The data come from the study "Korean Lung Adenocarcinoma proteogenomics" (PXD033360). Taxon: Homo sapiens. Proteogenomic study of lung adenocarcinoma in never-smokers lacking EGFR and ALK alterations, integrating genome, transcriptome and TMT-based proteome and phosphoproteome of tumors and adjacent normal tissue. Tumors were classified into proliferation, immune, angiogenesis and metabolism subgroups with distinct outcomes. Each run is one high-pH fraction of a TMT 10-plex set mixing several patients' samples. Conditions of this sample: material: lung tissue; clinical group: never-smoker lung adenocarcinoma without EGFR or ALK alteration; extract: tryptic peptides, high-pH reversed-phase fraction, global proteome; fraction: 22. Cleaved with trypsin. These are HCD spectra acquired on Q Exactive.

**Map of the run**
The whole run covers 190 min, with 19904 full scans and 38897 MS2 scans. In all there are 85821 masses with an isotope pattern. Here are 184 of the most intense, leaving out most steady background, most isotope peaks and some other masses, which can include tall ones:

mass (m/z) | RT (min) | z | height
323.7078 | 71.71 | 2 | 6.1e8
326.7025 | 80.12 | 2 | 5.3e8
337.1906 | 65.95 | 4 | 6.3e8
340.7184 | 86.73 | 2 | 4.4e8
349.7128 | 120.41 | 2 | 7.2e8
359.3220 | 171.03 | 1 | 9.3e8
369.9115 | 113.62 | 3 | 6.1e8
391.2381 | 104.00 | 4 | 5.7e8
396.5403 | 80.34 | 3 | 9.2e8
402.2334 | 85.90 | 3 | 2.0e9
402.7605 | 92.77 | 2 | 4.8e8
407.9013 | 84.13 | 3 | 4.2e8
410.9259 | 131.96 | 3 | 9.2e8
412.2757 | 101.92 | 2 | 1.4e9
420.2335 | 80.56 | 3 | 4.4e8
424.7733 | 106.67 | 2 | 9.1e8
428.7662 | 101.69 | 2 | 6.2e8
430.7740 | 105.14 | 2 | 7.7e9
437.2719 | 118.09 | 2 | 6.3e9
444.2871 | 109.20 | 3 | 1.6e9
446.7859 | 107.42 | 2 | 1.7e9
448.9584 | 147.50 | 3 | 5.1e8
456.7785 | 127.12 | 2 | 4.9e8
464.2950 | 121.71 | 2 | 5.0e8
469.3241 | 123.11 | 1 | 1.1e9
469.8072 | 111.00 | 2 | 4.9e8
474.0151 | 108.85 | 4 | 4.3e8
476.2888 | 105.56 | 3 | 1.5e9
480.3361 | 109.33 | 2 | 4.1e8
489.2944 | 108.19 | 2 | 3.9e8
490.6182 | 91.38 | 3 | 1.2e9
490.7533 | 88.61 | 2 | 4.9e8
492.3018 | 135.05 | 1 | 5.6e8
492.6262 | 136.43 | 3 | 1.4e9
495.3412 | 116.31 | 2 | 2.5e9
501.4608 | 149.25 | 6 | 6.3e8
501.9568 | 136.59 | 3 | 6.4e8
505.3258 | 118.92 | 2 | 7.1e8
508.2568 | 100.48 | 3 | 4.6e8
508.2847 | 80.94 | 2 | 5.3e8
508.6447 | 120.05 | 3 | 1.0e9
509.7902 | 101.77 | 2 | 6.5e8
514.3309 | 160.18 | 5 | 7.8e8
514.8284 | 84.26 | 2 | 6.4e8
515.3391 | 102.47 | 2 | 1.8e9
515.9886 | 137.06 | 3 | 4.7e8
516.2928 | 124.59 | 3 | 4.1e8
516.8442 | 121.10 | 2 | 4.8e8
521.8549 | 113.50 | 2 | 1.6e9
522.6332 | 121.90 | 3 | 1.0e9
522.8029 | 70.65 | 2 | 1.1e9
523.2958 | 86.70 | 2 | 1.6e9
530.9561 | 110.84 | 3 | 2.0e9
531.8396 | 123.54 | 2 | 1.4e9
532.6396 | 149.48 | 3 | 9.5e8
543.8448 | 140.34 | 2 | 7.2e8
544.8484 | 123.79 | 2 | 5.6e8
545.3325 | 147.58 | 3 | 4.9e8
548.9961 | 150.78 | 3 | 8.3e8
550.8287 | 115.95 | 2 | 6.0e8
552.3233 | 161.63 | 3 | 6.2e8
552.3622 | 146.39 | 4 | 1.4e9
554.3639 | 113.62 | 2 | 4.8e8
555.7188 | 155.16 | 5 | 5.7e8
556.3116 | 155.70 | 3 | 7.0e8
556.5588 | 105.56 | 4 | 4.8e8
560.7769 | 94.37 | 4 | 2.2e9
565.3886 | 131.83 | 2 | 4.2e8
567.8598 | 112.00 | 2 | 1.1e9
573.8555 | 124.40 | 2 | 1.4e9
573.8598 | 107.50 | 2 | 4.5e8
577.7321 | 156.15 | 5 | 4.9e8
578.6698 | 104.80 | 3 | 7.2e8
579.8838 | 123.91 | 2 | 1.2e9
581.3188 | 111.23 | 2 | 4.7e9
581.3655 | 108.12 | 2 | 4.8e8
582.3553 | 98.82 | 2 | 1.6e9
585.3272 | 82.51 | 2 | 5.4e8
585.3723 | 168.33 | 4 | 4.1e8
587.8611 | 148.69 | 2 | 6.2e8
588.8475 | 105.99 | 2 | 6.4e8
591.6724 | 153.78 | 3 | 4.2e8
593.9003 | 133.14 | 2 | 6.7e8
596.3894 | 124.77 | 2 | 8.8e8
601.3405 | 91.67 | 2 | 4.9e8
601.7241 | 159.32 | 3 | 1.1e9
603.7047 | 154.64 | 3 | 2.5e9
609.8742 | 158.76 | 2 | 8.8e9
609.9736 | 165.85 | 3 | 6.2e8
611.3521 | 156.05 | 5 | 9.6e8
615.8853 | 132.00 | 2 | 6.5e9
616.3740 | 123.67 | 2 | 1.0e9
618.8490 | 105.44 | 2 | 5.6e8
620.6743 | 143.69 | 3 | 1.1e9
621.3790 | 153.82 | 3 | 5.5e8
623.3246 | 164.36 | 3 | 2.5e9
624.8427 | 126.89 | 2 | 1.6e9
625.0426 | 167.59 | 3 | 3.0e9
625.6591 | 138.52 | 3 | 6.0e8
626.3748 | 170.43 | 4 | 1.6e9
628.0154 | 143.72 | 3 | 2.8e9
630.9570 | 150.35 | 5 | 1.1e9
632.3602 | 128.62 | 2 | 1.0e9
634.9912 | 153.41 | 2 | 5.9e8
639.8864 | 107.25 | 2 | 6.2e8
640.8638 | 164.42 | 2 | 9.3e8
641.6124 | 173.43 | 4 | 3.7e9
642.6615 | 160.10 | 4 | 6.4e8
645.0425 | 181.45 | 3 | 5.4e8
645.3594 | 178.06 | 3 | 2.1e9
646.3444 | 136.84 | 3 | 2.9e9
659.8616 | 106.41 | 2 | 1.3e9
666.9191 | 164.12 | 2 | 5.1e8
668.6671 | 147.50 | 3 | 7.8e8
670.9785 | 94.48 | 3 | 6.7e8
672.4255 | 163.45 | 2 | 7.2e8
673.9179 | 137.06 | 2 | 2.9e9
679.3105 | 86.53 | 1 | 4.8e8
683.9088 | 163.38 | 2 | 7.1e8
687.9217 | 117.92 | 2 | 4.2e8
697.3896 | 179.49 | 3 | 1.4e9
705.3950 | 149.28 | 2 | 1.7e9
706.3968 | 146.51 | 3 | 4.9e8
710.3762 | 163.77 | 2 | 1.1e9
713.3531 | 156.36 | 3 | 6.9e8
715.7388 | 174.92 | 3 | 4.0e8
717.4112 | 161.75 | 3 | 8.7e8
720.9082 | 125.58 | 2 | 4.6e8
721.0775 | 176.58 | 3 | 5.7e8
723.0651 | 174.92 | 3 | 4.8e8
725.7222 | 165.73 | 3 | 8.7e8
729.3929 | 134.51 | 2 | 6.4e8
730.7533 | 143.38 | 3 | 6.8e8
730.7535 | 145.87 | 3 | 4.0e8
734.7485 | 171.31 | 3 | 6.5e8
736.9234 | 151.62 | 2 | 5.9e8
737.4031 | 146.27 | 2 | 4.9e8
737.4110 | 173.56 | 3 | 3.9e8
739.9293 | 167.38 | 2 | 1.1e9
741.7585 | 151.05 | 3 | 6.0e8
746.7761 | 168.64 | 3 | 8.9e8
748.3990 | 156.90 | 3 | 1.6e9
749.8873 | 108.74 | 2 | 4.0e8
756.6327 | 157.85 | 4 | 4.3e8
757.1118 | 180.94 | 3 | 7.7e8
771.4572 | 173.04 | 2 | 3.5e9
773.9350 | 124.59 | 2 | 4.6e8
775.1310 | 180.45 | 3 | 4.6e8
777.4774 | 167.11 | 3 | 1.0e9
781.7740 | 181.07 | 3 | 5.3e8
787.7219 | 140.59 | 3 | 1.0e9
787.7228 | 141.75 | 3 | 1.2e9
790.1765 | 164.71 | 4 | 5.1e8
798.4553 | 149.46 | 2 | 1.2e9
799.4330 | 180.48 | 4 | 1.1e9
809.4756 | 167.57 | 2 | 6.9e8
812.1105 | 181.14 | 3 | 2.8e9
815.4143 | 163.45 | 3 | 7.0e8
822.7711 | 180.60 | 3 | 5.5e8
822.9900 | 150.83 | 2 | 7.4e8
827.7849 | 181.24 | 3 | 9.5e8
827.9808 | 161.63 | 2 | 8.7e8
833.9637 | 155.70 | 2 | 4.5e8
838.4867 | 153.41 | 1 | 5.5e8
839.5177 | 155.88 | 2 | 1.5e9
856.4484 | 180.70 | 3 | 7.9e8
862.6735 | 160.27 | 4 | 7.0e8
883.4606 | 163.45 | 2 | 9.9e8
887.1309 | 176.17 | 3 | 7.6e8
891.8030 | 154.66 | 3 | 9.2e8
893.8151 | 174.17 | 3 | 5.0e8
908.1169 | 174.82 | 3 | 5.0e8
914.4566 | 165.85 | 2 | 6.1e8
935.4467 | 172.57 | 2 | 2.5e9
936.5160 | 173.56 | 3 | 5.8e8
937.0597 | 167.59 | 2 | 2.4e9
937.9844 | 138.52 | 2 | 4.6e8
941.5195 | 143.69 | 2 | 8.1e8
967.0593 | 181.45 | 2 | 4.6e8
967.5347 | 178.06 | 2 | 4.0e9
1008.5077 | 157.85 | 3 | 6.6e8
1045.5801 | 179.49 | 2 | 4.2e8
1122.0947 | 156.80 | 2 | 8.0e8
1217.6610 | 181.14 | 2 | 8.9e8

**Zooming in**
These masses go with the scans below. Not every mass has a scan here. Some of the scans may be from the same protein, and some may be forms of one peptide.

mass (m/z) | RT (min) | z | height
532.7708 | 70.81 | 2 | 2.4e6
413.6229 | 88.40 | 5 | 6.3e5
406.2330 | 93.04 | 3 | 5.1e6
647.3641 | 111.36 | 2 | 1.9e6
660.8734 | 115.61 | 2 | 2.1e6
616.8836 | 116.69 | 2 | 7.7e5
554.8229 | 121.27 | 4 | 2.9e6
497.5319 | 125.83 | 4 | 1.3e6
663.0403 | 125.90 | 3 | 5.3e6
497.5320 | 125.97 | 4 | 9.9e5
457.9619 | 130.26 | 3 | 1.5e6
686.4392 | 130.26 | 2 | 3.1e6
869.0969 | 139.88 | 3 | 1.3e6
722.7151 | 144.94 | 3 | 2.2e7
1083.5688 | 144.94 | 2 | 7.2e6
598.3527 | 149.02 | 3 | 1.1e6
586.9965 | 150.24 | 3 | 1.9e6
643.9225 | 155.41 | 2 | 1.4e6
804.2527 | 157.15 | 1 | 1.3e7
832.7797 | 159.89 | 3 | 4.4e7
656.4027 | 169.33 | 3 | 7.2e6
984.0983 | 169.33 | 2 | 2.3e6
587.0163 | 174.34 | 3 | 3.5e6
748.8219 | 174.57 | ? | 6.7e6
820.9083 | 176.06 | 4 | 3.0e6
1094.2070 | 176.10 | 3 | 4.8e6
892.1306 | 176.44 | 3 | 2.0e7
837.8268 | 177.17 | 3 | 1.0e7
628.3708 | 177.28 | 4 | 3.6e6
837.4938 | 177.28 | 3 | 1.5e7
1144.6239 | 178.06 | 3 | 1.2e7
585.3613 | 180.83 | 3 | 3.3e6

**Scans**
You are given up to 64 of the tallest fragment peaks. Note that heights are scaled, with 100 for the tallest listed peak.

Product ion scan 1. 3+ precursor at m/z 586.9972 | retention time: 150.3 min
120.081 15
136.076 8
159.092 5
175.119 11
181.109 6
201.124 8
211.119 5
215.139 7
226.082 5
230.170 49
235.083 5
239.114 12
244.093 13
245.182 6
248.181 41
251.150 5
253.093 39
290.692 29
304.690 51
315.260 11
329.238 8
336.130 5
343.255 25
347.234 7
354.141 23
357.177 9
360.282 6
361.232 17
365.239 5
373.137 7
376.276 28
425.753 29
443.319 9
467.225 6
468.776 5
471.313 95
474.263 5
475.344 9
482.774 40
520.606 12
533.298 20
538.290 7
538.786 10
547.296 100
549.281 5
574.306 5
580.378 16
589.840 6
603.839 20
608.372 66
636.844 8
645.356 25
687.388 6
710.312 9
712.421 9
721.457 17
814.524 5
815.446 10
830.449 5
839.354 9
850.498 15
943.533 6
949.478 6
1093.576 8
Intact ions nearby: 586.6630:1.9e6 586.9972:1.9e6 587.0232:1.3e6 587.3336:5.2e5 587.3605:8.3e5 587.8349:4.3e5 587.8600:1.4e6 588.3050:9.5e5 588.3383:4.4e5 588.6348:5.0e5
Marked peaks: -
Match: no reliable match

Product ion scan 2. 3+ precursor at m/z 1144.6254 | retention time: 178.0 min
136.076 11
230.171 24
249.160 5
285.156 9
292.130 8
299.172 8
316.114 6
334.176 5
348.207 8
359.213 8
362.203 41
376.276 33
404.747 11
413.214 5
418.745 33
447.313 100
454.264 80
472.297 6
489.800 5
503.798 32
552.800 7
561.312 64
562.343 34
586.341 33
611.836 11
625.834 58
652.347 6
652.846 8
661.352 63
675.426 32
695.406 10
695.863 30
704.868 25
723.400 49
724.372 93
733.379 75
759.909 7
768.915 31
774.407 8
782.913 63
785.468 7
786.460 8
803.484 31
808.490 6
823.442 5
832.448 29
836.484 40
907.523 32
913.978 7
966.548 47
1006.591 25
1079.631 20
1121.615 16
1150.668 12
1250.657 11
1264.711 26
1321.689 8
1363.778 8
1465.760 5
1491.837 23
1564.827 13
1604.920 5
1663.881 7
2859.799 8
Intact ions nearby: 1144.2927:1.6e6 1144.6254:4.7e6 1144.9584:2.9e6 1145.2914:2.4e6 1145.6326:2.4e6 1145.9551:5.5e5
Marked peaks: 376.276 = y1+, 447.313 = y2+, 562.343 = y3+, 675.426 = y4+, 803.484 = y5+, 966.548 = y6+, 1079.631 = y7+, 1150.668 = y8+, 1264.711 = y9+, 1363.778 = y10+, 1491.837 = y12+, 1604.920 = y13+, 359.213 = b1+, 472.297 = b2+, 586.341 = b3+, 723.400 = b4+, 362.203 = b4++, 836.484 = b5+, 418.745 = b5++, 907.523 = b6+, 454.264 = b6++, 1006.591 = b7+, 503.798 = b7++, 1121.615 = b8+, 561.312 = b8++, 1250.657 = b9+, 625.834 = b9++, 1321.689 = b10+, 661.352 = b10++, 704.868 = b11++, 1465.760 = b12+, 733.379 = b12++, 1564.827 = b13+, 782.913 = b13++, 1663.881 = b14+, 832.448 = b14++, 913.978 = b15++, 785.468 = y5-H2O+, 786.460 = y5-NH3+, 552.800 = b8-NH3++, 652.347 = b10-H2O++, 695.863 = b11-H2O++, 724.372 = b12-H2O++, 774.407 = b13-NH3++, 823.442 = b14-H2O++, 695.406 = a4+, 808.490 = a5+, 285.156 = AVN internal, 292.130 = YQ internal, 299.172 = NAL internal, 316.114 = DEA internal, 334.176 = YLG internal, 136.076 = Y immonium, 230.171 = cleaved tag, 652.846 = b10-H2O++ iso1
Match: [+229.1629]-ELNHLAVDEASGVVYLGAVNALYQLDAK[+229.1629] at M+1, probability 0.99
Source protein: Plexin-B2 (PLXNB2, O15031)

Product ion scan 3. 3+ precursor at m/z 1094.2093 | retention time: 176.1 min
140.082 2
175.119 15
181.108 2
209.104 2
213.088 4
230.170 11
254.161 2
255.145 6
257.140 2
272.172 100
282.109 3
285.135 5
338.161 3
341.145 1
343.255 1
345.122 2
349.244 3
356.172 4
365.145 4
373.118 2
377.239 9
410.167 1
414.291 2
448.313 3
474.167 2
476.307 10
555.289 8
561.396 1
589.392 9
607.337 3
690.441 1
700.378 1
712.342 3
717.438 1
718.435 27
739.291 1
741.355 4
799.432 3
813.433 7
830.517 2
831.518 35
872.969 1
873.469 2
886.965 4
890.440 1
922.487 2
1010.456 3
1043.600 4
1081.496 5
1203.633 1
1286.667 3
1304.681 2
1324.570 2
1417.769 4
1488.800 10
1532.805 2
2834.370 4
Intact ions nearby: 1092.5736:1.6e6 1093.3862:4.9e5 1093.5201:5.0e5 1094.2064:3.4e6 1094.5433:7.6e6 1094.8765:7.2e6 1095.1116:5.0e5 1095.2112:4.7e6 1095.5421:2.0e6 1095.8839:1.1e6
Marked peaks: 175.119 = y1+, 272.172 = y2+, 555.289 = y5+, 741.355 = y7+, 1010.456 = y10+, 1081.496 = y11+, 1324.570 = y14+, 377.239 = b1+, 476.307 = b2+, 589.392 = b3+, 718.435 = b4+, 831.518 = b5+, 1043.600 = b7+, 1203.633 = b8+, 1304.681 = b9+, 1417.769 = b10+, 1488.800 = b11+, 813.433 = b12++, 886.965 = b13++, 922.487 = b14++, 254.161 = y2-H2O+, 255.145 = y2-NH3+, 1286.667 = b9-H2O+, 349.244 = a1+, 448.313 = a2+, 561.396 = a3+, 690.441 = a4+, 181.108 = AH-CO internal, 209.104 = AH internal, 213.088 = PD internal, 257.140 = HF-CO internal, 285.135 = HF internal, 341.145 = DAPG internal, 356.172 = AHF internal, 373.118 = PDC[+57.0215] internal, 474.167 = PDC[+57.0215]T internal, 230.170 = cleaved tag
Match: [+229.1629]-FVLELPDC[+57.0215]TLAHFALGADAPGDADAPDPR, probability 0.99
Source protein: UMP-CMP kinase 2, mitochondrial (CMPK2, Q5EBM0)

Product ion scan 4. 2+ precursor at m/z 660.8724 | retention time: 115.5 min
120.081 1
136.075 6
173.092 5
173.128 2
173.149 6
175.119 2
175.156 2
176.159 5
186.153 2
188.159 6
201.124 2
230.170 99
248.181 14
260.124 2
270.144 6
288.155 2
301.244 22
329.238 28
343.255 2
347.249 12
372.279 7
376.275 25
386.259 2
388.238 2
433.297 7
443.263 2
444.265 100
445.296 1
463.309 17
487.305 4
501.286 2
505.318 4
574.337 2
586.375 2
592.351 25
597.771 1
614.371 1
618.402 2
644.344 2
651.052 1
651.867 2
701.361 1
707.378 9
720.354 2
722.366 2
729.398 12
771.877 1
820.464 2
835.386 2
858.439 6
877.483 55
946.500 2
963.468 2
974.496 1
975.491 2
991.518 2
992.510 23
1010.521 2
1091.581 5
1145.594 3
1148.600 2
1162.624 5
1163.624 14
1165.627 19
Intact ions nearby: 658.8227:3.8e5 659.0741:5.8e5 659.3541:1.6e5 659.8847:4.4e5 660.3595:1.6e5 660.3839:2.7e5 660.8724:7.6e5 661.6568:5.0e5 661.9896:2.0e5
Marked peaks: 376.275 = y1+, 463.309 = y2+, 592.351 = y3+, 707.378 = y4+, 820.464 = y5+, 877.483 = y6+, 992.510 = y7+, 329.238 = b1+, 444.265 = b2+, 501.286 = b3+, 614.371 = b4+, 729.398 = b5+, 858.439 = b6+, 445.296 = y2-H2O+, 574.337 = y3-H2O+, 974.496 = y7-H2O+, 975.491 = y7-NH3+, 301.244 = a1+, 586.375 = a4+, 651.867 = precursor-H2O++, 230.170 = cleaved tag
Match: [+229.1629]-VN[+0.9840]GLDESK[+229.1629], probability 0.99
Source protein: Unconventional myosin-Ib (MYO1B, O43795)

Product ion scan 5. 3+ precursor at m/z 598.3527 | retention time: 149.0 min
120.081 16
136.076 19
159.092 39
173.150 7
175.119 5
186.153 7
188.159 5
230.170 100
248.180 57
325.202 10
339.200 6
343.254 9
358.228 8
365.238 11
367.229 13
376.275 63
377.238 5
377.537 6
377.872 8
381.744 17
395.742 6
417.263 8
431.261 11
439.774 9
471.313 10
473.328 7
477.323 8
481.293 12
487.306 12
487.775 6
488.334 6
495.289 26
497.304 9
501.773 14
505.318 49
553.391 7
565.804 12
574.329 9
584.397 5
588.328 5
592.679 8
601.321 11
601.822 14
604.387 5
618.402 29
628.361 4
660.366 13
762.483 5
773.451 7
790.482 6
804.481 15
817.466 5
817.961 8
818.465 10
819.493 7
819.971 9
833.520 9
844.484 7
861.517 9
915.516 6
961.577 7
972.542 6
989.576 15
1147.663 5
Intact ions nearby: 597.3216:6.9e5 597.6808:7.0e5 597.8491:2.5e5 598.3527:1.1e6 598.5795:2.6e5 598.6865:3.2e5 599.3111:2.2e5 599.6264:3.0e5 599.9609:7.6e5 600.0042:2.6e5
Marked peaks: 376.275 = y1+, 505.318 = y2+, 618.402 = y3+, 804.481 = y4+, 339.200 = b3++, 790.482 = b4+, 395.742 = b4++, 861.517 = b5+, 431.261 = b5++, 989.576 = b6+, 495.289 = b6++, 588.328 = b7++, 487.306 = y2-H2O+, 915.516 = y5-NH3+, 497.304 = b2-NH3+, 660.366 = b3-NH3+, 773.451 = b4-NH3+, 844.484 = b5-NH3+, 972.542 = b6-NH3+, 762.483 = a4+, 833.520 = a5+, 961.577 = a6+, 592.679 = precursor-NH3+++, 136.076 = Y immonium, 159.092 = W immonium, 230.170 = cleaved tag
Match: [+229.1629]-RQYLAQWLEK[+229.1629], probability 0.99
Source protein: Signal transducer and activator of transcription 1-alpha/beta (STAT1, P42224)

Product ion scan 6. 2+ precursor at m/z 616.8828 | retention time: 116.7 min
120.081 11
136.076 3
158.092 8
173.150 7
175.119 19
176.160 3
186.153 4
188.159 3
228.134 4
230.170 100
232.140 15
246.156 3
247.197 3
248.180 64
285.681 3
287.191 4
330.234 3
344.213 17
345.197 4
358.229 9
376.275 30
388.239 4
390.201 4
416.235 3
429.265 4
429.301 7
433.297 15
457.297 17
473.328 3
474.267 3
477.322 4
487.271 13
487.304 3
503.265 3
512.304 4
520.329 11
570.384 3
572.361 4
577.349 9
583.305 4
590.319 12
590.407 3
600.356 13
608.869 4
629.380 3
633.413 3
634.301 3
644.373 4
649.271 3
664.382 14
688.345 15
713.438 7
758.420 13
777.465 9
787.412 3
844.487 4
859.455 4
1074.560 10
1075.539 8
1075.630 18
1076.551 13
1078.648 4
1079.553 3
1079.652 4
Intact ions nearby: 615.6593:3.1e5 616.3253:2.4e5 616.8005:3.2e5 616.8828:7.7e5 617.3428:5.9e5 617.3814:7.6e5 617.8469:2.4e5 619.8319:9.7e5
Marked peaks: 376.275 = y1+, 433.297 = y2+, 520.329 = y3+, 633.413 = y4+, 287.191 = b1+, 416.235 = b2+, 487.271 = b3+, 600.356 = b4+, 713.438 = b5+, 388.239 = a2+, 572.361 = a4+, 230.170 = cleaved tag
Match: [+229.1629]-GEAIISGK[+229.1629], probability 0.99
Source protein: Protein TASOR (TASOR, Q9UK61)
Further peaks fit a co-eluting peptide: [+229.1629]-C[+57.0215]SLPATLSR, charge 2, m/z 617.34; its peaks: 175.119 = y1+, 590.319 = b3+, 644.373 = y6+, 844.487 = y8+, 859.455 = b6+

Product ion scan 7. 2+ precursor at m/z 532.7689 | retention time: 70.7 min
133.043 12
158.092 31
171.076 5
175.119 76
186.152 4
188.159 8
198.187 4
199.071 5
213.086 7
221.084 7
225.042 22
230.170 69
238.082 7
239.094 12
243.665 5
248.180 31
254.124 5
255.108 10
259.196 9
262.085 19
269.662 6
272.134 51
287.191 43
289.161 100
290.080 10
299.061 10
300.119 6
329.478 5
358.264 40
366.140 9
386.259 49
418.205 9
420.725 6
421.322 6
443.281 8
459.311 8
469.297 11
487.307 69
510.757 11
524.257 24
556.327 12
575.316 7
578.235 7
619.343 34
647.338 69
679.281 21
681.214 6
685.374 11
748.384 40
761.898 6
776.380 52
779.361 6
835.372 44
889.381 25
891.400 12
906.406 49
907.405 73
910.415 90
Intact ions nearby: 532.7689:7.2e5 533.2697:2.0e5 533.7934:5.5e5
Marked peaks: 175.119 = y1+, 289.161 = y2+, 418.205 = y3+, 578.235 = y4+, 679.281 = y5+, 287.191 = b1+, 386.259 = b2+, 487.307 = b3+, 647.338 = b4+, 776.380 = b5+, 158.092 = y1-NH3+, 272.134 = y2-NH3+, 469.297 = b3-H2O+, 259.196 = a1+, 358.264 = a2+, 459.311 = a3+, 619.343 = a4+, 748.384 = a5+, 524.257 = precursor-NH3++, 262.085 = TC[+57.0215] internal, 290.080 = C[+57.0215]E internal, 133.043 = C(cam) immonium, 230.170 = cleaved tag
Match: [+229.1629]-GVTC[+57.0215]ENR, probability 0.99
Source protein: Ribosomal biogenesis protein LAS1L (LAS1L, Q9Y4W2)

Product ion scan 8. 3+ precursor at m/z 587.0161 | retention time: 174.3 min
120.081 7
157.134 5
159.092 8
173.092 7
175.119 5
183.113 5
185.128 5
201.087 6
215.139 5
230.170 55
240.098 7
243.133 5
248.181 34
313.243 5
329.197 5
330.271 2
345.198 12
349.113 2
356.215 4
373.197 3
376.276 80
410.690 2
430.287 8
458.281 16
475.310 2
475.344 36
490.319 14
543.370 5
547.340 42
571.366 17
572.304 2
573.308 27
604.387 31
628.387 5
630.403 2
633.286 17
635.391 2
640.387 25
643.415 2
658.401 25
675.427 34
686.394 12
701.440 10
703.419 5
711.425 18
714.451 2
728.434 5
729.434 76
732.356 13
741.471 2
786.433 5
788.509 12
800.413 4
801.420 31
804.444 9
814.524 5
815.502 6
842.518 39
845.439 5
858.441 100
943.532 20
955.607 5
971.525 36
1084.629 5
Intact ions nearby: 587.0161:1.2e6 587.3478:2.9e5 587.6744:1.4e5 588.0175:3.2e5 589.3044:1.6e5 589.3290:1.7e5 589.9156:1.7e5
Marked peaks: 376.276 = y1+, 490.319 = y2+, 547.340 = y3+, 804.444 = y5+, 345.198 = b1+, 458.281 = b2+, 571.366 = b3+, 658.401 = b4+, 729.434 = b5+, 842.518 = b6+, 955.607 = b7+, 786.433 = y5-H2O+, 640.387 = b4-H2O+, 711.425 = b5-H2O+, 430.287 = a2+, 543.370 = a3+, 630.403 = a4+, 701.440 = a5+, 814.524 = a6+, 230.170 = cleaved tag
Match: [+229.1629]-DLLSALLEQGNK[+229.1629], probability 0.99
Source protein: C2 domain-containing protein 3 (C2CD3, Q4AC94)

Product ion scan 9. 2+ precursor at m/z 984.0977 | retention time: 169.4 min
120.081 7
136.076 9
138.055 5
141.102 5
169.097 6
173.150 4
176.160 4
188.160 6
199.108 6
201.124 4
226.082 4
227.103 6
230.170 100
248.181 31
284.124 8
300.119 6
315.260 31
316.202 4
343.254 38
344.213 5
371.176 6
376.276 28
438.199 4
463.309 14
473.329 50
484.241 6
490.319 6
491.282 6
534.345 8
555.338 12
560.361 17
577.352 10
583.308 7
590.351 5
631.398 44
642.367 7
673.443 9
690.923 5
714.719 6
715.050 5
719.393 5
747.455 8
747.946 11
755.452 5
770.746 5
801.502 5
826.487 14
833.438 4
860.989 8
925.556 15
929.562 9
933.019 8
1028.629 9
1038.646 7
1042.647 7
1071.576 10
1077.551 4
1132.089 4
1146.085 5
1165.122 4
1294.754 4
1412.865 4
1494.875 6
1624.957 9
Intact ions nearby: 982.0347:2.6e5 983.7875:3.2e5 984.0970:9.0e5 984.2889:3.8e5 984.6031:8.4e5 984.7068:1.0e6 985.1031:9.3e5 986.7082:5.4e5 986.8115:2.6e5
Marked peaks: 376.276 = y1+, 473.329 = y2+, 560.361 = y3+, 673.443 = y4+, 801.502 = y5+, 929.562 = y6+, 1042.647 = y7+, 1412.865 = y11+, 1624.957 = y13+, 343.254 = b1+, 555.338 = b3+, 642.367 = b4+, 755.452 = b5+, 826.487 = b6+, 925.556 = b7+, 1038.646 = b8+, 1294.754 = b10+, 1494.875 = b12+, 315.260 = a1+, 300.119 = PDS internal, 484.241 = PDSIA internal, 583.308 = PDSIAV internal, 230.170 = cleaved tag
Match: [+229.1629]-IPDSIAVIQQLSPK[+229.1629], probability 0.99
Source protein: Sterile alpha motif domain-containing protein 9 (SAMD9, Q5K651)

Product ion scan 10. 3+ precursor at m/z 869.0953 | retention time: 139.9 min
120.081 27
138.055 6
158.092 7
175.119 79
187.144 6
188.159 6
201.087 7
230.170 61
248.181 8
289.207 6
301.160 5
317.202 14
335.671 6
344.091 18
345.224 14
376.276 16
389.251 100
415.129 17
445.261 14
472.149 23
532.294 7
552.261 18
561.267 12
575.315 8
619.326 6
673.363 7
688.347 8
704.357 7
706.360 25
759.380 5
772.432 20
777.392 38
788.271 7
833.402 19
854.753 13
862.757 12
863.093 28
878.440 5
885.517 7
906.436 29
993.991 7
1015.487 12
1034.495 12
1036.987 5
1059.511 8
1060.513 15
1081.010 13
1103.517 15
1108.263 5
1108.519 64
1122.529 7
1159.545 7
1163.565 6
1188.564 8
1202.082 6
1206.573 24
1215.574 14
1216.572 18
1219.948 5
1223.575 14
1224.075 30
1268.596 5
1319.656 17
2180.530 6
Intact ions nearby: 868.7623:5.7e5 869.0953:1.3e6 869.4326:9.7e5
Marked peaks: 175.119 = y1+, 389.251 = y3+, 575.315 = y5+, 704.357 = y6+, 833.402 = y7+, 317.202 = b1+, 445.261 = b2+, 532.294 = b3+, 619.326 = b4+, 706.360 = b5+, 777.392 = b6+, 906.436 = b7+, 1034.495 = b8+, 1268.596 = b10+, 1015.487 = b16++, 1108.519 = b18++, 158.092 = y1-NH3+, 1059.511 = y9-NH3+, 1206.573 = y10-NH3+, 1319.656 = y11-NH3+, 688.347 = b5-H2O+, 759.380 = b6-H2O+, 1103.517 = b9-H2O+, 289.207 = a1+, 878.440 = a7+, 862.757 = precursor-H2O+++, 863.093 = precursor-NH3+++, 201.087 = AE internal, 120.081 = F immonium, 230.170 = cleaved tag, 1060.513 = y9-NH3+ iso1
Match: [+229.1629]-SQSSSAEQSFLFSREEADTLR at M+1, probability 0.99
Source protein: Mitotic spindle assembly checkpoint protein MAD1 (MAD1L1, Q9Y6D9)

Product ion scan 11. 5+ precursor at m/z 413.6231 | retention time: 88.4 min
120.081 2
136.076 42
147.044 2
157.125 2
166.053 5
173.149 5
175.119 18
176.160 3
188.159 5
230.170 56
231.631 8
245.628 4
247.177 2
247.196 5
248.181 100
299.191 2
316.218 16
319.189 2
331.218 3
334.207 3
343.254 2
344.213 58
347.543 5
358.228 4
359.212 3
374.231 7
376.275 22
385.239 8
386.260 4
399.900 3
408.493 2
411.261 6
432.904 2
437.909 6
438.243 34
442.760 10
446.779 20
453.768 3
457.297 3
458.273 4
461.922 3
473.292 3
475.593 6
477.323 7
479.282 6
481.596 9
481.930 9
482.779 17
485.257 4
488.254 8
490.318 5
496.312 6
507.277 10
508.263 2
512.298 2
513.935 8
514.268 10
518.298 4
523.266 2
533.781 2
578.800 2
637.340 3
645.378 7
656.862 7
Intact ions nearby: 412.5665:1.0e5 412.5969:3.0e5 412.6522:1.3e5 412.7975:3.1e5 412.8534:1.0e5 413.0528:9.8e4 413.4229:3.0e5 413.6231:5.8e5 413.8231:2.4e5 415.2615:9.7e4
Marked peaks: -
Match: none found

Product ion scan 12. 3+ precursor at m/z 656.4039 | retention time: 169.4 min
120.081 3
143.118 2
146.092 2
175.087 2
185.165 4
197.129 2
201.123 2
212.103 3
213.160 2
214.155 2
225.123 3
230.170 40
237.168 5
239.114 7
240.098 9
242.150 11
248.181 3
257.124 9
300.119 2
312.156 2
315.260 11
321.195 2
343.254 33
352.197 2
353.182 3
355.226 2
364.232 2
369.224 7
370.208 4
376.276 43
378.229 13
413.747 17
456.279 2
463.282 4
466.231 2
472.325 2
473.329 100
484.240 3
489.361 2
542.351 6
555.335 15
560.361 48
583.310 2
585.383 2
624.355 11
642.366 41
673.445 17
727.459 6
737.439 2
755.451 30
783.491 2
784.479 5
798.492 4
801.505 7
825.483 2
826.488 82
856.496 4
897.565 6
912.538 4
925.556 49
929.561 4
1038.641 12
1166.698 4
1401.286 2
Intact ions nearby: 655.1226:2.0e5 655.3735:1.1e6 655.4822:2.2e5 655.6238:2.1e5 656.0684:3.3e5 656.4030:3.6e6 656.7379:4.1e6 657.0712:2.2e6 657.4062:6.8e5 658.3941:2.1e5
The same neutral mass as scan 9, in a different charge state and at about the same time. The peaks in common include that scan's b7+, b8+, y1+, y2+, y3+, y4+, y5+ and y6+.
Marked peaks: 376.276 = y1+, 473.329 = y2+, 237.168 = y2++, 560.361 = y3+, 673.445 = y4+, 801.505 = y5+, 929.561 = y6+, 343.254 = b1+, 555.335 = b3+, 642.366 = b4+, 755.451 = b5+, 826.488 = b6+, 925.556 = b7+, 1038.641 = b8+, 1166.698 = b9+, 542.351 = y3-H2O+, 783.491 = y5-H2O+, 784.479 = y5-NH3+, 912.538 = y6-NH3+, 456.279 = y6-H2O++, 624.355 = b4-H2O+, 737.439 = b5-H2O+, 315.260 = a1+, 727.459 = a5+, 798.492 = a6+, 897.565 = a7+, 185.165 = VI-CO internal, 201.123 = SI internal, 213.160 = VI internal, 214.155 = IQ-CO internal, 242.150 = IQ internal, 257.124 = QQ internal, 300.119 = PDS internal, 370.208 = IQQ internal, 484.240 = PDSIA internal, 583.310 = PDSIAV internal, 230.170 = cleaved tag
Match: [+229.1629]-IPDSIAVIQQLSPK[+229.1629], probability 0.99
Source protein: Sterile alpha motif domain-containing protein 9 (SAMD9, Q5K651)

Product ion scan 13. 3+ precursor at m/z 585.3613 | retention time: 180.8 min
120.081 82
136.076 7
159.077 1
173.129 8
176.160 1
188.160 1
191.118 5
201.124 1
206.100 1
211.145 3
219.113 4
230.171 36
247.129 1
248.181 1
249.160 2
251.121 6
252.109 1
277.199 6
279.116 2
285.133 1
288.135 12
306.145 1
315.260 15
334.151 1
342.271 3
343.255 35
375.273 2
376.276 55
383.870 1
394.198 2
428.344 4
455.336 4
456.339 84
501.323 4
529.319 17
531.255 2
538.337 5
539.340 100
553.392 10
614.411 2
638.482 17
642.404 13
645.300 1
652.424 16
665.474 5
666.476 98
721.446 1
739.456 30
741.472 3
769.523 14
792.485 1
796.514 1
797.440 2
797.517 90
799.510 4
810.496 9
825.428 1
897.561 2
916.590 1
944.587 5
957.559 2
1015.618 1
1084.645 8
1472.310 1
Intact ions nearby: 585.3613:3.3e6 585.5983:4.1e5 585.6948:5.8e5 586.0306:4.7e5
Marked peaks: 376.276 = y1+, 539.340 = y2+, 652.424 = y3+, 739.456 = y4+, 810.496 = y5+, 957.559 = y6+, 343.255 = b1+, 456.339 = b2+, 553.392 = b3+, 666.476 = b4+, 797.517 = b5+, 944.587 = b6+, 1015.618 = b7+, 721.446 = y4-H2O+, 792.485 = y5-H2O+, 1084.645 = b8-H2O+, 315.260 = a1+, 428.344 = a2+, 638.482 = a4+, 769.523 = a5+, 916.590 = a6+, 159.077 = AS internal, 173.129 = SL-CO internal, 191.118 = FA-CO internal, 201.124 = SL internal, 211.145 = LP internal, 219.113 = FA internal, 251.121 = MF-CO internal, 279.116 = MF internal, 288.135 = FAS-H2O internal, 306.145 = FAS internal, 120.081 = F immonium, 136.076 = Y immonium, 230.171 = cleaved tag
Match: [+229.1629]-ILPIMFASLYK[+229.1629], probability 0.99
Source protein: Serine/threonine-protein phosphatase 2A 56 kDa regulatory subunit alpha isoform (PPP2R5A, Q15172)

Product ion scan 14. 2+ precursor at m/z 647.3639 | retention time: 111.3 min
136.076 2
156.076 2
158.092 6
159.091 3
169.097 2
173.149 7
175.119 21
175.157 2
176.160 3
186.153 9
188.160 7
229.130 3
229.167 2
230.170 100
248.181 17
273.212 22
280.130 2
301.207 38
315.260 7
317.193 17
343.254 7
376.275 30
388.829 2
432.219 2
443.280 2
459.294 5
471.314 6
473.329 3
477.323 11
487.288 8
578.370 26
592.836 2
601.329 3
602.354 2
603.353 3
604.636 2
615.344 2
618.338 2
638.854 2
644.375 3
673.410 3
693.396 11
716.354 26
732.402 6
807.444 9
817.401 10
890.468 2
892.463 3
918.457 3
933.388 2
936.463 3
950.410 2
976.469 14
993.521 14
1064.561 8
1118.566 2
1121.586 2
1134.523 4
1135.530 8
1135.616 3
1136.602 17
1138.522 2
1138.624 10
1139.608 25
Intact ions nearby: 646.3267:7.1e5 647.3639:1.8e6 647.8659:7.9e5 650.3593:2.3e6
Marked peaks: 376.275 = y1+, 477.323 = y2+, 578.370 = y3+, 693.396 = y4+, 807.444 = y5+, 993.521 = y6+, 301.207 = b1+, 487.288 = b2+, 601.329 = b3+, 716.354 = b4+, 817.401 = b5+, 918.457 = b6+, 273.212 = a1+, 459.294 = a2+, 638.854 = precursor-NH3++, 159.091 = W immonium, 230.170 = cleaved tag
Match: [+229.1629]-AWNDTTK[+229.1629], probability 0.99
Source protein: Melanoma-associated antigen D1 (MAGED1, Q9Y5V3)

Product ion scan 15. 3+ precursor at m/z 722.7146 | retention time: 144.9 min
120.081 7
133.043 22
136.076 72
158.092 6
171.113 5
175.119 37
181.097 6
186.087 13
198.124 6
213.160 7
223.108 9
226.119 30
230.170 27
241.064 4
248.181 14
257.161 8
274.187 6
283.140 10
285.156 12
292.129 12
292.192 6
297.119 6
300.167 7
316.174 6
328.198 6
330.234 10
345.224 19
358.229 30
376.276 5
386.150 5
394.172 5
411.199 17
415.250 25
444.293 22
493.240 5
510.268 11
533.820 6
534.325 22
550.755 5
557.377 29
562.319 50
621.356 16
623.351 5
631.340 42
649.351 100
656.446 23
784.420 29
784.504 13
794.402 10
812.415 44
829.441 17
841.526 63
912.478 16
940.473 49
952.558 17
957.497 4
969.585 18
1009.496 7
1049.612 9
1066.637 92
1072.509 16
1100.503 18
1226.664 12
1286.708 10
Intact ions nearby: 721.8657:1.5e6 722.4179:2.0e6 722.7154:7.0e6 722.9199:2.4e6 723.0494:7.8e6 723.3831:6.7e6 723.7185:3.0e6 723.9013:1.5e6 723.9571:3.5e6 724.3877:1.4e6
Marked peaks: 175.119 = y1+, 274.187 = y2+, 345.224 = y3+, 444.293 = y4+, 557.377 = y5+, 656.446 = y6+, 784.504 = y7+, 841.526 = y8+, 969.585 = y9+, 1066.637 = y10+, 533.820 = y10++, 1226.664 = y11+, 358.229 = b1+, 415.250 = b2+, 562.319 = b3+, 649.351 = b4+, 812.415 = b5+, 940.473 = b6+, 1100.503 = b7+, 158.092 = y1-NH3+, 257.161 = y2-NH3+, 328.198 = y3-NH3+, 952.558 = y9-NH3+, 1049.612 = y10-NH3+, 631.340 = b4-H2O+, 794.402 = b5-H2O+, 330.234 = a1+, 534.325 = a3+, 621.356 = a4+, 784.420 = a5+, 912.478 = a6+, 1072.509 = a7+, 171.113 = VA internal, 186.087 = QG internal, 198.124 = PQ-CO internal, 213.160 = VI internal, 226.119 = PQ internal, 283.140 = PQG internal, 285.156 = GQV internal, 292.129 = YQ internal, 386.150 = QC[+57.0215]P internal, 411.199 = PQGQ internal, 510.268 = PQGQV internal, 623.351 = PQGQVI internal, 120.081 = F immonium, 133.043 = C(cam) immonium, 136.076 = Y immonium, 230.170 = cleaved tag
Match: [+229.1629]-QGFSYQC[+57.0215]PQGQVIVAVR, probability 0.99
Source protein: Dermatopontin (DPT, Q07507)

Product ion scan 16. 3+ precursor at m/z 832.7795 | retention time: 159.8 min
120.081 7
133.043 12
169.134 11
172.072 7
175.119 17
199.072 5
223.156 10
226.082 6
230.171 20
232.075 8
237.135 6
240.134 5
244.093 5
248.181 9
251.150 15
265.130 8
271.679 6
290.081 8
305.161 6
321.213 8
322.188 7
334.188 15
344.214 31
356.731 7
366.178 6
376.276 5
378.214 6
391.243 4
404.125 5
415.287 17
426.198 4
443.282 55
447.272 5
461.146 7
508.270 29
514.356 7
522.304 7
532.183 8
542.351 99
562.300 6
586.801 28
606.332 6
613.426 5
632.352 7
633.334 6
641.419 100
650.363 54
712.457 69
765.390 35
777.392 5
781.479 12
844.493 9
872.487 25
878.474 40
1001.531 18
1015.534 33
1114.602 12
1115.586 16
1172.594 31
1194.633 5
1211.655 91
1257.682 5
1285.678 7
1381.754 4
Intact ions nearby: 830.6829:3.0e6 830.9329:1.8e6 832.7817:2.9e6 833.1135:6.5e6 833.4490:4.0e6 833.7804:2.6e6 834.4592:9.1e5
Marked peaks: 175.119 = y1+, 322.188 = y2+, 522.304 = y4+, 650.363 = y5+, 765.390 = y6+, 878.474 = y7+, 1015.534 = y8+, 508.270 = y8++, 1114.602 = y9+, 1211.655 = y10+, 606.332 = y10++, 1381.754 = y12+, 344.214 = b1+, 443.282 = b2+, 542.351 = b3+, 641.419 = b4+, 712.457 = b5+, 872.487 = b6+, 1001.531 = b7+, 1172.594 = b9+, 1285.678 = b10+, 305.161 = y2-NH3+, 632.352 = y5-H2O+, 633.334 = y5-NH3+, 1194.633 = y10-NH3+, 415.287 = a2+, 514.356 = a3+, 613.426 = a4+, 844.493 = a6+, 1257.682 = a10+, 172.072 = NG internal, 223.156 = HL-CO internal, 226.082 = EN-H2O internal, 232.075 = AC[+57.0215] internal, 237.135 = VH internal, 244.093 = EN internal, 251.150 = HL internal, 290.081 = C[+57.0215]E internal, 334.188 = PVH internal, 366.178 = HLD internal, 404.125 = C[+57.0215]EN internal, 447.272 = LPVH internal, 461.146 = C[+57.0215]ENG internal, 562.300 = PVHLD internal, 120.081 = F immonium, 133.043 = C(cam) immonium, 230.171 = cleaved tag
Match: [+229.1629]-NVVVAC[+57.0215]ENGLPVHLDQSIFR, probability 0.99
Source protein: Angiogenin (ANG, P03950)

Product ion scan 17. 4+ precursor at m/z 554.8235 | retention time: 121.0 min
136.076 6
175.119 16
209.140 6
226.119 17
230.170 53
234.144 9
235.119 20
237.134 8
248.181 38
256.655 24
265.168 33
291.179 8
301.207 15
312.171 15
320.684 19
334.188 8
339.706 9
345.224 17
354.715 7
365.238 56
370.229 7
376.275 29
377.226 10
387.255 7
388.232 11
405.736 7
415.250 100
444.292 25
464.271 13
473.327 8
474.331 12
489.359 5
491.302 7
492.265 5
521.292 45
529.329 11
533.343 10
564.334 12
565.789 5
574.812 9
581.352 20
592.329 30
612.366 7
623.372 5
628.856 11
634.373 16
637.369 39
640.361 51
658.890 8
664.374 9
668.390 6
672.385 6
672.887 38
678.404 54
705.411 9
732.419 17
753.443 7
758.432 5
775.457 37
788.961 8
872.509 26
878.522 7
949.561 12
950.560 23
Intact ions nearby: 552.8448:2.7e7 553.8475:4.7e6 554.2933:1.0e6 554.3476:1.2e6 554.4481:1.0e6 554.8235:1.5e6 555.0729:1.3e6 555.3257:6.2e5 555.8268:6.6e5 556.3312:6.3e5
Marked peaks: 175.119 = y1+, 345.224 = y3+, 444.292 = y4+, 581.352 = y5+, 291.179 = y5++, 678.404 = y6+, 339.706 = y6++, 775.457 = y7+, 388.232 = y7++, 872.509 = y8+, 301.207 = b1+, 758.432 = y7-NH3+, 334.188 = PHV internal, 136.076 = Y immonium, 230.170 = cleaved tag
Match: [+229.1629]-ARANPQLGAYAPPPHVIGR at M+2, probability 0.85
Source protein: Apolipoprotein L2 (APOL2, Q9BQE5)

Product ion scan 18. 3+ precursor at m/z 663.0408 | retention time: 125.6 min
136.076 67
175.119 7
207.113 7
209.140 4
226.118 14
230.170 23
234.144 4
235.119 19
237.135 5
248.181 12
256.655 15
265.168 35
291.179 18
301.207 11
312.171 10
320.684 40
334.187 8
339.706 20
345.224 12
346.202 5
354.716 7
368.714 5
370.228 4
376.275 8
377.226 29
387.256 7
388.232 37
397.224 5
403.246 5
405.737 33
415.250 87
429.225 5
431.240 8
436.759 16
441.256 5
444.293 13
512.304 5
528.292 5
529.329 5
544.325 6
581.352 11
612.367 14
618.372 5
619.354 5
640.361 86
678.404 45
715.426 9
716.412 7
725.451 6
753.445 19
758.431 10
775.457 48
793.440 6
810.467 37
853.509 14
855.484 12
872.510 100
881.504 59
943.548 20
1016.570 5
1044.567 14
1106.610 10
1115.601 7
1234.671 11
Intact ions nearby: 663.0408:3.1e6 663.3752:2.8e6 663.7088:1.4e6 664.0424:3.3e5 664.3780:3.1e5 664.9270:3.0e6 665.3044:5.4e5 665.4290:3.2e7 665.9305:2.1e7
Marked peaks: 175.119 = y1+, 345.224 = y3+, 444.293 = y4+, 581.352 = y5+, 291.179 = y5++, 678.404 = y6+, 339.706 = y6++, 775.457 = y7+, 388.232 = y7++, 872.510 = y8+, 436.759 = y8++, 943.548 = y9+, 1106.610 = y10+, 1234.671 = y12+, 301.207 = b1+, 415.250 = b2+, 512.304 = b3+, 640.361 = b4+, 753.445 = b5+, 810.467 = b6+, 881.504 = b7+, 1044.567 = b8+, 1115.601 = b9+, 758.431 = y7-NH3+, 855.484 = y8-NH3+, 793.440 = b6-NH3+, 387.256 = a2+, 612.367 = a4+, 725.451 = a5+, 853.509 = a7+, 1016.570 = a8+, 209.140 = HV-CO internal, 226.118 = PQ internal, 235.119 = PH internal, 237.135 = HV internal, 334.187 = PHV internal, 429.225 = PPPH internal, 431.240 = PPHV internal, 528.292 = PPPHV internal, 544.325 = PPHVI internal, 136.076 = Y immonium, 230.170 = cleaved tag
Match: [+229.1629]-ANPQLGAYAPPPHVIGR, probability 0.99
Source protein: Apolipoprotein L2 (APOL2, Q9BQE5)

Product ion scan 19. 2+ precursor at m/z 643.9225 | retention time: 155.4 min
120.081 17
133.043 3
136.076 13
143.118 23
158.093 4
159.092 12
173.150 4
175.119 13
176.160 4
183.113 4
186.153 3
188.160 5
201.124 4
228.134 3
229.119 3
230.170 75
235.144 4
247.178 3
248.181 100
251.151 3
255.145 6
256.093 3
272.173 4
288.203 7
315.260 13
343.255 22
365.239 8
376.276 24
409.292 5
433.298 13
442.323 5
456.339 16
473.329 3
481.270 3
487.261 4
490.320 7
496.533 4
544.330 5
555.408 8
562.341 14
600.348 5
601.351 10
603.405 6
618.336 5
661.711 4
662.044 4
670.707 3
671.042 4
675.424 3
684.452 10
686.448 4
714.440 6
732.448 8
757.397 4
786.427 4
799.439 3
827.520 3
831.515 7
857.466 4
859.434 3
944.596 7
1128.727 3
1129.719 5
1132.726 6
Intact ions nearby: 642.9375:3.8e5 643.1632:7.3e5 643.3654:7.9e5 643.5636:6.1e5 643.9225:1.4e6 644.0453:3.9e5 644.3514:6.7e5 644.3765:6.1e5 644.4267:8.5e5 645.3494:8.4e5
Marked peaks: 376.276 = y1+, 490.320 = y2+, 603.405 = y3+, 732.448 = y4+, 831.515 = y5+, 944.596 = y6+, 343.255 = b1+, 456.339 = b2+, 555.408 = b3+, 684.452 = b4+, 714.440 = y4-H2O+, 315.260 = a1+, 230.170 = cleaved tag
Match: [+229.1629]-ILVEINK[+229.1629], probability 0.55 / [+229.1629]-LLVELNK[+229.1629], probability 0.35
Source protein: Plexin-B2 (PLXNB2, O15031) (or a close relative)

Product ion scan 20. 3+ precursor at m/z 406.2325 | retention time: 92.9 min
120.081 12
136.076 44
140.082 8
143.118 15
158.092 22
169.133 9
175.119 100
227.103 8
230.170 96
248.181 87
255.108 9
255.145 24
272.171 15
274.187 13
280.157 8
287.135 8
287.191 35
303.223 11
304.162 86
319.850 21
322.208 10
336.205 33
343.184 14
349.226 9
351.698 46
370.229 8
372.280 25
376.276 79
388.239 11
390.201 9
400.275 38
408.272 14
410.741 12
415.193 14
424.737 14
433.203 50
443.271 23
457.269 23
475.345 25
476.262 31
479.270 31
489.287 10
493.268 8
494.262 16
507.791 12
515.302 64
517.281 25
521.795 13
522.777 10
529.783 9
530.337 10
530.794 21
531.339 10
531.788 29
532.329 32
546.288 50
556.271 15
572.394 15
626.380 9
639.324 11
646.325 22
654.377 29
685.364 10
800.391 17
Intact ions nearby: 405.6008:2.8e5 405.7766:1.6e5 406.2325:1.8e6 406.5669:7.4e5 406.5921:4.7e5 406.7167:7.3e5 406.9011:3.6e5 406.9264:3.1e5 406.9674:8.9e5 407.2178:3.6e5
Marked peaks: 175.119 = y1+, 304.162 = y2+, 433.203 = y3+, 546.288 = y4+, 351.698 = y5++, 287.191 = b1+, 400.275 = b2+, 515.302 = b3+, 336.205 = b4++, 457.269 = b6++, 521.795 = b7++, 158.092 = y1-NH3+, 287.135 = y2-NH3+, 415.193 = y3-H2O+, 685.364 = y5-NH3+, 343.184 = y5-NH3++, 800.391 = y6-NH3+, 654.377 = b4-NH3+, 372.280 = a2+, 230.170 = cleaved tag
Match: [+229.1629]-GLDRIEER, probability 0.99
Source protein: Perilipin-2 (PLIN2, Q99541)

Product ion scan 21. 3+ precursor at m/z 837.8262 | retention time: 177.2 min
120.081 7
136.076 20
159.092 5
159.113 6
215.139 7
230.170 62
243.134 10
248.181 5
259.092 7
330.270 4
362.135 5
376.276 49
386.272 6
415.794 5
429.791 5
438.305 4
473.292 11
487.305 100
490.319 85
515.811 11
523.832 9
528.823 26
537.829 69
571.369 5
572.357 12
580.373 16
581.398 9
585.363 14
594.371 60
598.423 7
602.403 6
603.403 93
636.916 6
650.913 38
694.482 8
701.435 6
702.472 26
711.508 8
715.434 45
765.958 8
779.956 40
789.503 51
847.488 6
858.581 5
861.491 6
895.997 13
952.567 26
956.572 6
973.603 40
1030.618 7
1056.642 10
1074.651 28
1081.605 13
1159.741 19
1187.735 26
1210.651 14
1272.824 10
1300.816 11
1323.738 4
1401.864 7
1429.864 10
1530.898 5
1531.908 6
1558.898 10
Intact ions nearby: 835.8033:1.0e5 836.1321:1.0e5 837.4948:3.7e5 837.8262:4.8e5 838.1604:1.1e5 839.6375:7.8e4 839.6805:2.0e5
Marked peaks: 376.276 = y1+, 490.319 = y2+, 603.403 = y3+, 702.472 = y4+, 789.503 = y5+, 952.567 = y6+, 1081.605 = y7+, 1210.651 = y8+, 1323.738 = y9+, 386.272 = b1+, 598.423 = b3+, 711.508 = b4+, 858.581 = b5+, 429.791 = b5++, 973.603 = b6+, 487.305 = b6++, 1074.651 = b7+, 537.829 = b7++, 1187.735 = b8+, 594.371 = b8++, 1300.816 = b9+, 650.913 = b9++, 1429.864 = b10+, 715.434 = b10++, 1558.898 = b11+, 779.956 = b11++, 861.491 = b12++, 473.292 = y2-NH3+, 581.398 = b3-NH3+, 694.482 = b4-NH3+, 956.572 = b6-NH3+, 1056.642 = b7-H2O+, 528.823 = b7-H2O++, 585.363 = b8-H2O++, 895.997 = b13-H2O++, 1159.741 = a8+, 1272.824 = a9+, 1401.864 = a10+, 215.139 = TL internal, 243.134 = LE internal, 259.092 = EE internal, 120.081 = F immonium, 136.076 = Y immonium, 230.170 = cleaved tag
Match: [+229.1629]-RIVLFDTLLEEYSVLNK[+229.1629] at M+1, probability 0.99
Source protein: CAAX prenyl protease 1 homolog (ZMPSTE24, O75844)

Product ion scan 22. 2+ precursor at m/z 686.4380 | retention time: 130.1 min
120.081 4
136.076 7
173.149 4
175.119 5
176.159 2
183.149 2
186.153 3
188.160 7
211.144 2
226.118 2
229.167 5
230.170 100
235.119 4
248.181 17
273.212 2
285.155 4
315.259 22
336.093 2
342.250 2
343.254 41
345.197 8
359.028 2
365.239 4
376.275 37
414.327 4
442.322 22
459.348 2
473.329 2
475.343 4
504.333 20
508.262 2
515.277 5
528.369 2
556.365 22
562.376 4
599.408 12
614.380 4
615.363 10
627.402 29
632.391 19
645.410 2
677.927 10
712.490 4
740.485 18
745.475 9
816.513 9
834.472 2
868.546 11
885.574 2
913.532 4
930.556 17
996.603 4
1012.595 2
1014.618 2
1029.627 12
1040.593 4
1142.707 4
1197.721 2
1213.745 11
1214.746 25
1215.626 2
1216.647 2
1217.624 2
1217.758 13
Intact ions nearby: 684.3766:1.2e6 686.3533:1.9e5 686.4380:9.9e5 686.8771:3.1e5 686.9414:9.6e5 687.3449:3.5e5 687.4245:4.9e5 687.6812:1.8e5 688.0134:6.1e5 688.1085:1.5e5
Marked peaks: 376.275 = y1+, 504.333 = y2+, 632.391 = y3+, 745.475 = y4+, 816.513 = y5+, 930.556 = y6+, 1029.627 = y7+, 343.254 = b1+, 442.322 = b2+, 556.365 = b3+, 627.402 = b4+, 740.485 = b5+, 868.546 = b6+, 996.603 = b7+, 614.380 = y3-H2O+, 615.363 = y3-NH3+, 913.532 = y6-NH3+, 1012.595 = y7-NH3+, 315.259 = a1+, 414.327 = a2+, 528.369 = a3+, 599.408 = a4+, 712.490 = a5+, 677.927 = precursor-NH3++, 285.155 = VNA internal, 230.170 = cleaved tag
Match: [+229.1629]-LVNAIQQK[+229.1629], probability 0.99
Source protein: Apoptotic protease-activating factor 1 (APAF1, O14727)

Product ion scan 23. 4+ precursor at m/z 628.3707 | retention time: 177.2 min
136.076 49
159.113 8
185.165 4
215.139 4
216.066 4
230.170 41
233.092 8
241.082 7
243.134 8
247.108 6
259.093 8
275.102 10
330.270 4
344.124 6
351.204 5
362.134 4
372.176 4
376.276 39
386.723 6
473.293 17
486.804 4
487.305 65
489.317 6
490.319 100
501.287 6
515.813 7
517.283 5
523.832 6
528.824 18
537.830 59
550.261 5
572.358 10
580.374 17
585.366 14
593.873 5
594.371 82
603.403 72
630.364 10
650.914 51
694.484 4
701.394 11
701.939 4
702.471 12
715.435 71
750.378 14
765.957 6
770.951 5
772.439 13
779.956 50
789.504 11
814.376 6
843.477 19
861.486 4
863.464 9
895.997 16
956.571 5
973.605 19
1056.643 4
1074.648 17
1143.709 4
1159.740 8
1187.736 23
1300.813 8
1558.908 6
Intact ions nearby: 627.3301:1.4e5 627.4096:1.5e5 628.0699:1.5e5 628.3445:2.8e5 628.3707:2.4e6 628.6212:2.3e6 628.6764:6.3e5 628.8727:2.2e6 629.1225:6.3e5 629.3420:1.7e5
Marked peaks: 376.276 = y1+, 490.319 = y2+, 603.403 = y3+, 702.471 = y4+, 789.504 = y5+, 973.605 = b6+, 487.305 = b6++, 1074.648 = b7+, 537.830 = b7++, 1187.736 = b8+, 594.371 = b8++, 1300.813 = b9+, 650.914 = b9++, 715.435 = b10++, 1558.908 = b11+, 779.956 = b11++, 861.486 = b12++, 473.293 = y2-NH3+, 694.484 = b4-NH3+, 956.571 = b6-NH3+, 1056.643 = b7-H2O+, 528.824 = b7-H2O++, 585.366 = b8-H2O++, 770.951 = b11-H2O++, 895.997 = b13-H2O++, 1159.740 = a8+, 215.139 = TL internal, 241.082 = EE-H2O internal, 243.134 = LE internal, 259.093 = EE internal, 372.176 = LEE internal, 136.076 = Y immonium, 230.170 = cleaved tag
Match: [+229.1629]-RIVLFDTLLEEYSVLNK[+229.1629], probability 0.99
Source protein: CAAX prenyl protease 1 homolog (ZMPSTE24, O75844)

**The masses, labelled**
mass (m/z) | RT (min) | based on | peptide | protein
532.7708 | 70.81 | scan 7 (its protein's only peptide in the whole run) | [+229.1629]-GVTC[+57.0215]ENR | LAS1L (rests on one peptide)
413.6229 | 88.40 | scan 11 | unassigned | -
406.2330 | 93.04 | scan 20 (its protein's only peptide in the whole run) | [+229.1629]-GLDRIEER | PLIN2 (rests on one peptide)
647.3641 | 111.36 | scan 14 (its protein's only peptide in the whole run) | [+229.1629]-AWNDTTK[+229.1629] | MAGED1 (rests on one peptide)
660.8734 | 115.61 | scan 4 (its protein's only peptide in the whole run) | [+229.1629]-VN[+0.9840]GLDESK[+229.1629] | MYO1B (rests on one peptide)
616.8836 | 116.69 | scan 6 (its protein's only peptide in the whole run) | [+229.1629]-GEAIISGK[+229.1629] | TASOR (rests on one peptide)
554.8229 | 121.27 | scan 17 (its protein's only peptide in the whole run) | [+229.1629]-ARANPQLGAYAPPPHVIGR at M+2 | APOL2 (rests on one peptide)
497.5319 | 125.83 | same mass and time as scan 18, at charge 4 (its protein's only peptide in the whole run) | [+229.1629]-ANPQLGAYAPPPHVIGR | APOL2 (rests on one peptide)
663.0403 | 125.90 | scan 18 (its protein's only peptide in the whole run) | [+229.1629]-ANPQLGAYAPPPHVIGR | APOL2 (rests on one peptide)
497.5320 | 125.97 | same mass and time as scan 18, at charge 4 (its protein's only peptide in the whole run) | [+229.1629]-ANPQLGAYAPPPHVIGR | APOL2 (rests on one peptide)
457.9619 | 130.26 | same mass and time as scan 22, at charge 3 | [+229.1629]-LVNAIQQK[+229.1629] | APAF1
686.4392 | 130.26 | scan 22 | [+229.1629]-LVNAIQQK[+229.1629] | APAF1
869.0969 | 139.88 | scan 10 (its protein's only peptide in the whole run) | [+229.1629]-SQSSSAEQSFLFSREEADTLR at M+1 | MAD1L1 (rests on one peptide)
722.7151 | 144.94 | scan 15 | [+229.1629]-QGFSYQC[+57.0215]PQGQVIVAVR | DPT
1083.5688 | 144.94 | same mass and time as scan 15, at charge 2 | [+229.1629]-QGFSYQC[+57.0215]PQGQVIVAVR | DPT
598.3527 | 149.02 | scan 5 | [+229.1629]-RQYLAQWLEK[+229.1629] | STAT1
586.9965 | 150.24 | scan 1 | unassigned | -
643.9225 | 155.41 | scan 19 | [+229.1629]-ILVEINK[+229.1629] (I or L uncertain) | PLXNB2 (or a close relative)
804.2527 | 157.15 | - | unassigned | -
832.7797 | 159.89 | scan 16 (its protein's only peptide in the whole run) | [+229.1629]-NVVVAC[+57.0215]ENGLPVHLDQSIFR | ANG (rests on one peptide)
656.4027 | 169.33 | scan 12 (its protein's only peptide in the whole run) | [+229.1629]-IPDSIAVIQQLSPK[+229.1629] | SAMD9 (rests on one peptide)
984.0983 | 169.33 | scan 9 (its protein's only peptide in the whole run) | [+229.1629]-IPDSIAVIQQLSPK[+229.1629] | SAMD9 (rests on one peptide)
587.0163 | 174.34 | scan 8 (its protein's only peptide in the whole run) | [+229.1629]-DLLSALLEQGNK[+229.1629] | C2CD3 (rests on one peptide)
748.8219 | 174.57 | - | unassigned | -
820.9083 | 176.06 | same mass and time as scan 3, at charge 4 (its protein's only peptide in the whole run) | [+229.1629]-FVLELPDC[+57.0215]TLAHFALGADAPGDADAPDPR | CMPK2 (rests on one peptide)
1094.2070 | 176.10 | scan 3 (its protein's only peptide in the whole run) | [+229.1629]-FVLELPDC[+57.0215]TLAHFALGADAPGDADAPDPR | CMPK2 (rests on one peptide)
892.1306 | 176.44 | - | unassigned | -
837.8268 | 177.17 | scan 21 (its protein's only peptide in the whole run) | [+229.1629]-RIVLFDTLLEEYSVLNK[+229.1629] at M+1 | ZMPSTE24 (rests on one peptide)
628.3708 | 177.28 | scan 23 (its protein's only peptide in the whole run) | [+229.1629]-RIVLFDTLLEEYSVLNK[+229.1629] | ZMPSTE24 (rests on one peptide)
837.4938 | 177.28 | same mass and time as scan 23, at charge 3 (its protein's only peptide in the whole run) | [+229.1629]-RIVLFDTLLEEYSVLNK[+229.1629] | ZMPSTE24 (rests on one peptide)
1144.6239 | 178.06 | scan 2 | [+229.1629]-ELNHLAVDEASGVVYLGAVNALYQLDAK[+229.1629] at M+1 | PLXNB2
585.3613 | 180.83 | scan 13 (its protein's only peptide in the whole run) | [+229.1629]-ILPIMFASLYK[+229.1629] | PPP2R5A (rests on one peptide)

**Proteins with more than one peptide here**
- Scans 2 and 19: 2 peptides of Plexin-B2 (PLXNB2, O15031). These scans cover residues 33-60 and 432-438 of its 1838 residues. 1 of the peptides could also come from a close relative.
- Scans 17 and 18: 2 peptides of Apolipoprotein L2 (APOL2, Q9BQE5). These scans cover residues 230-248 of its 337 residues.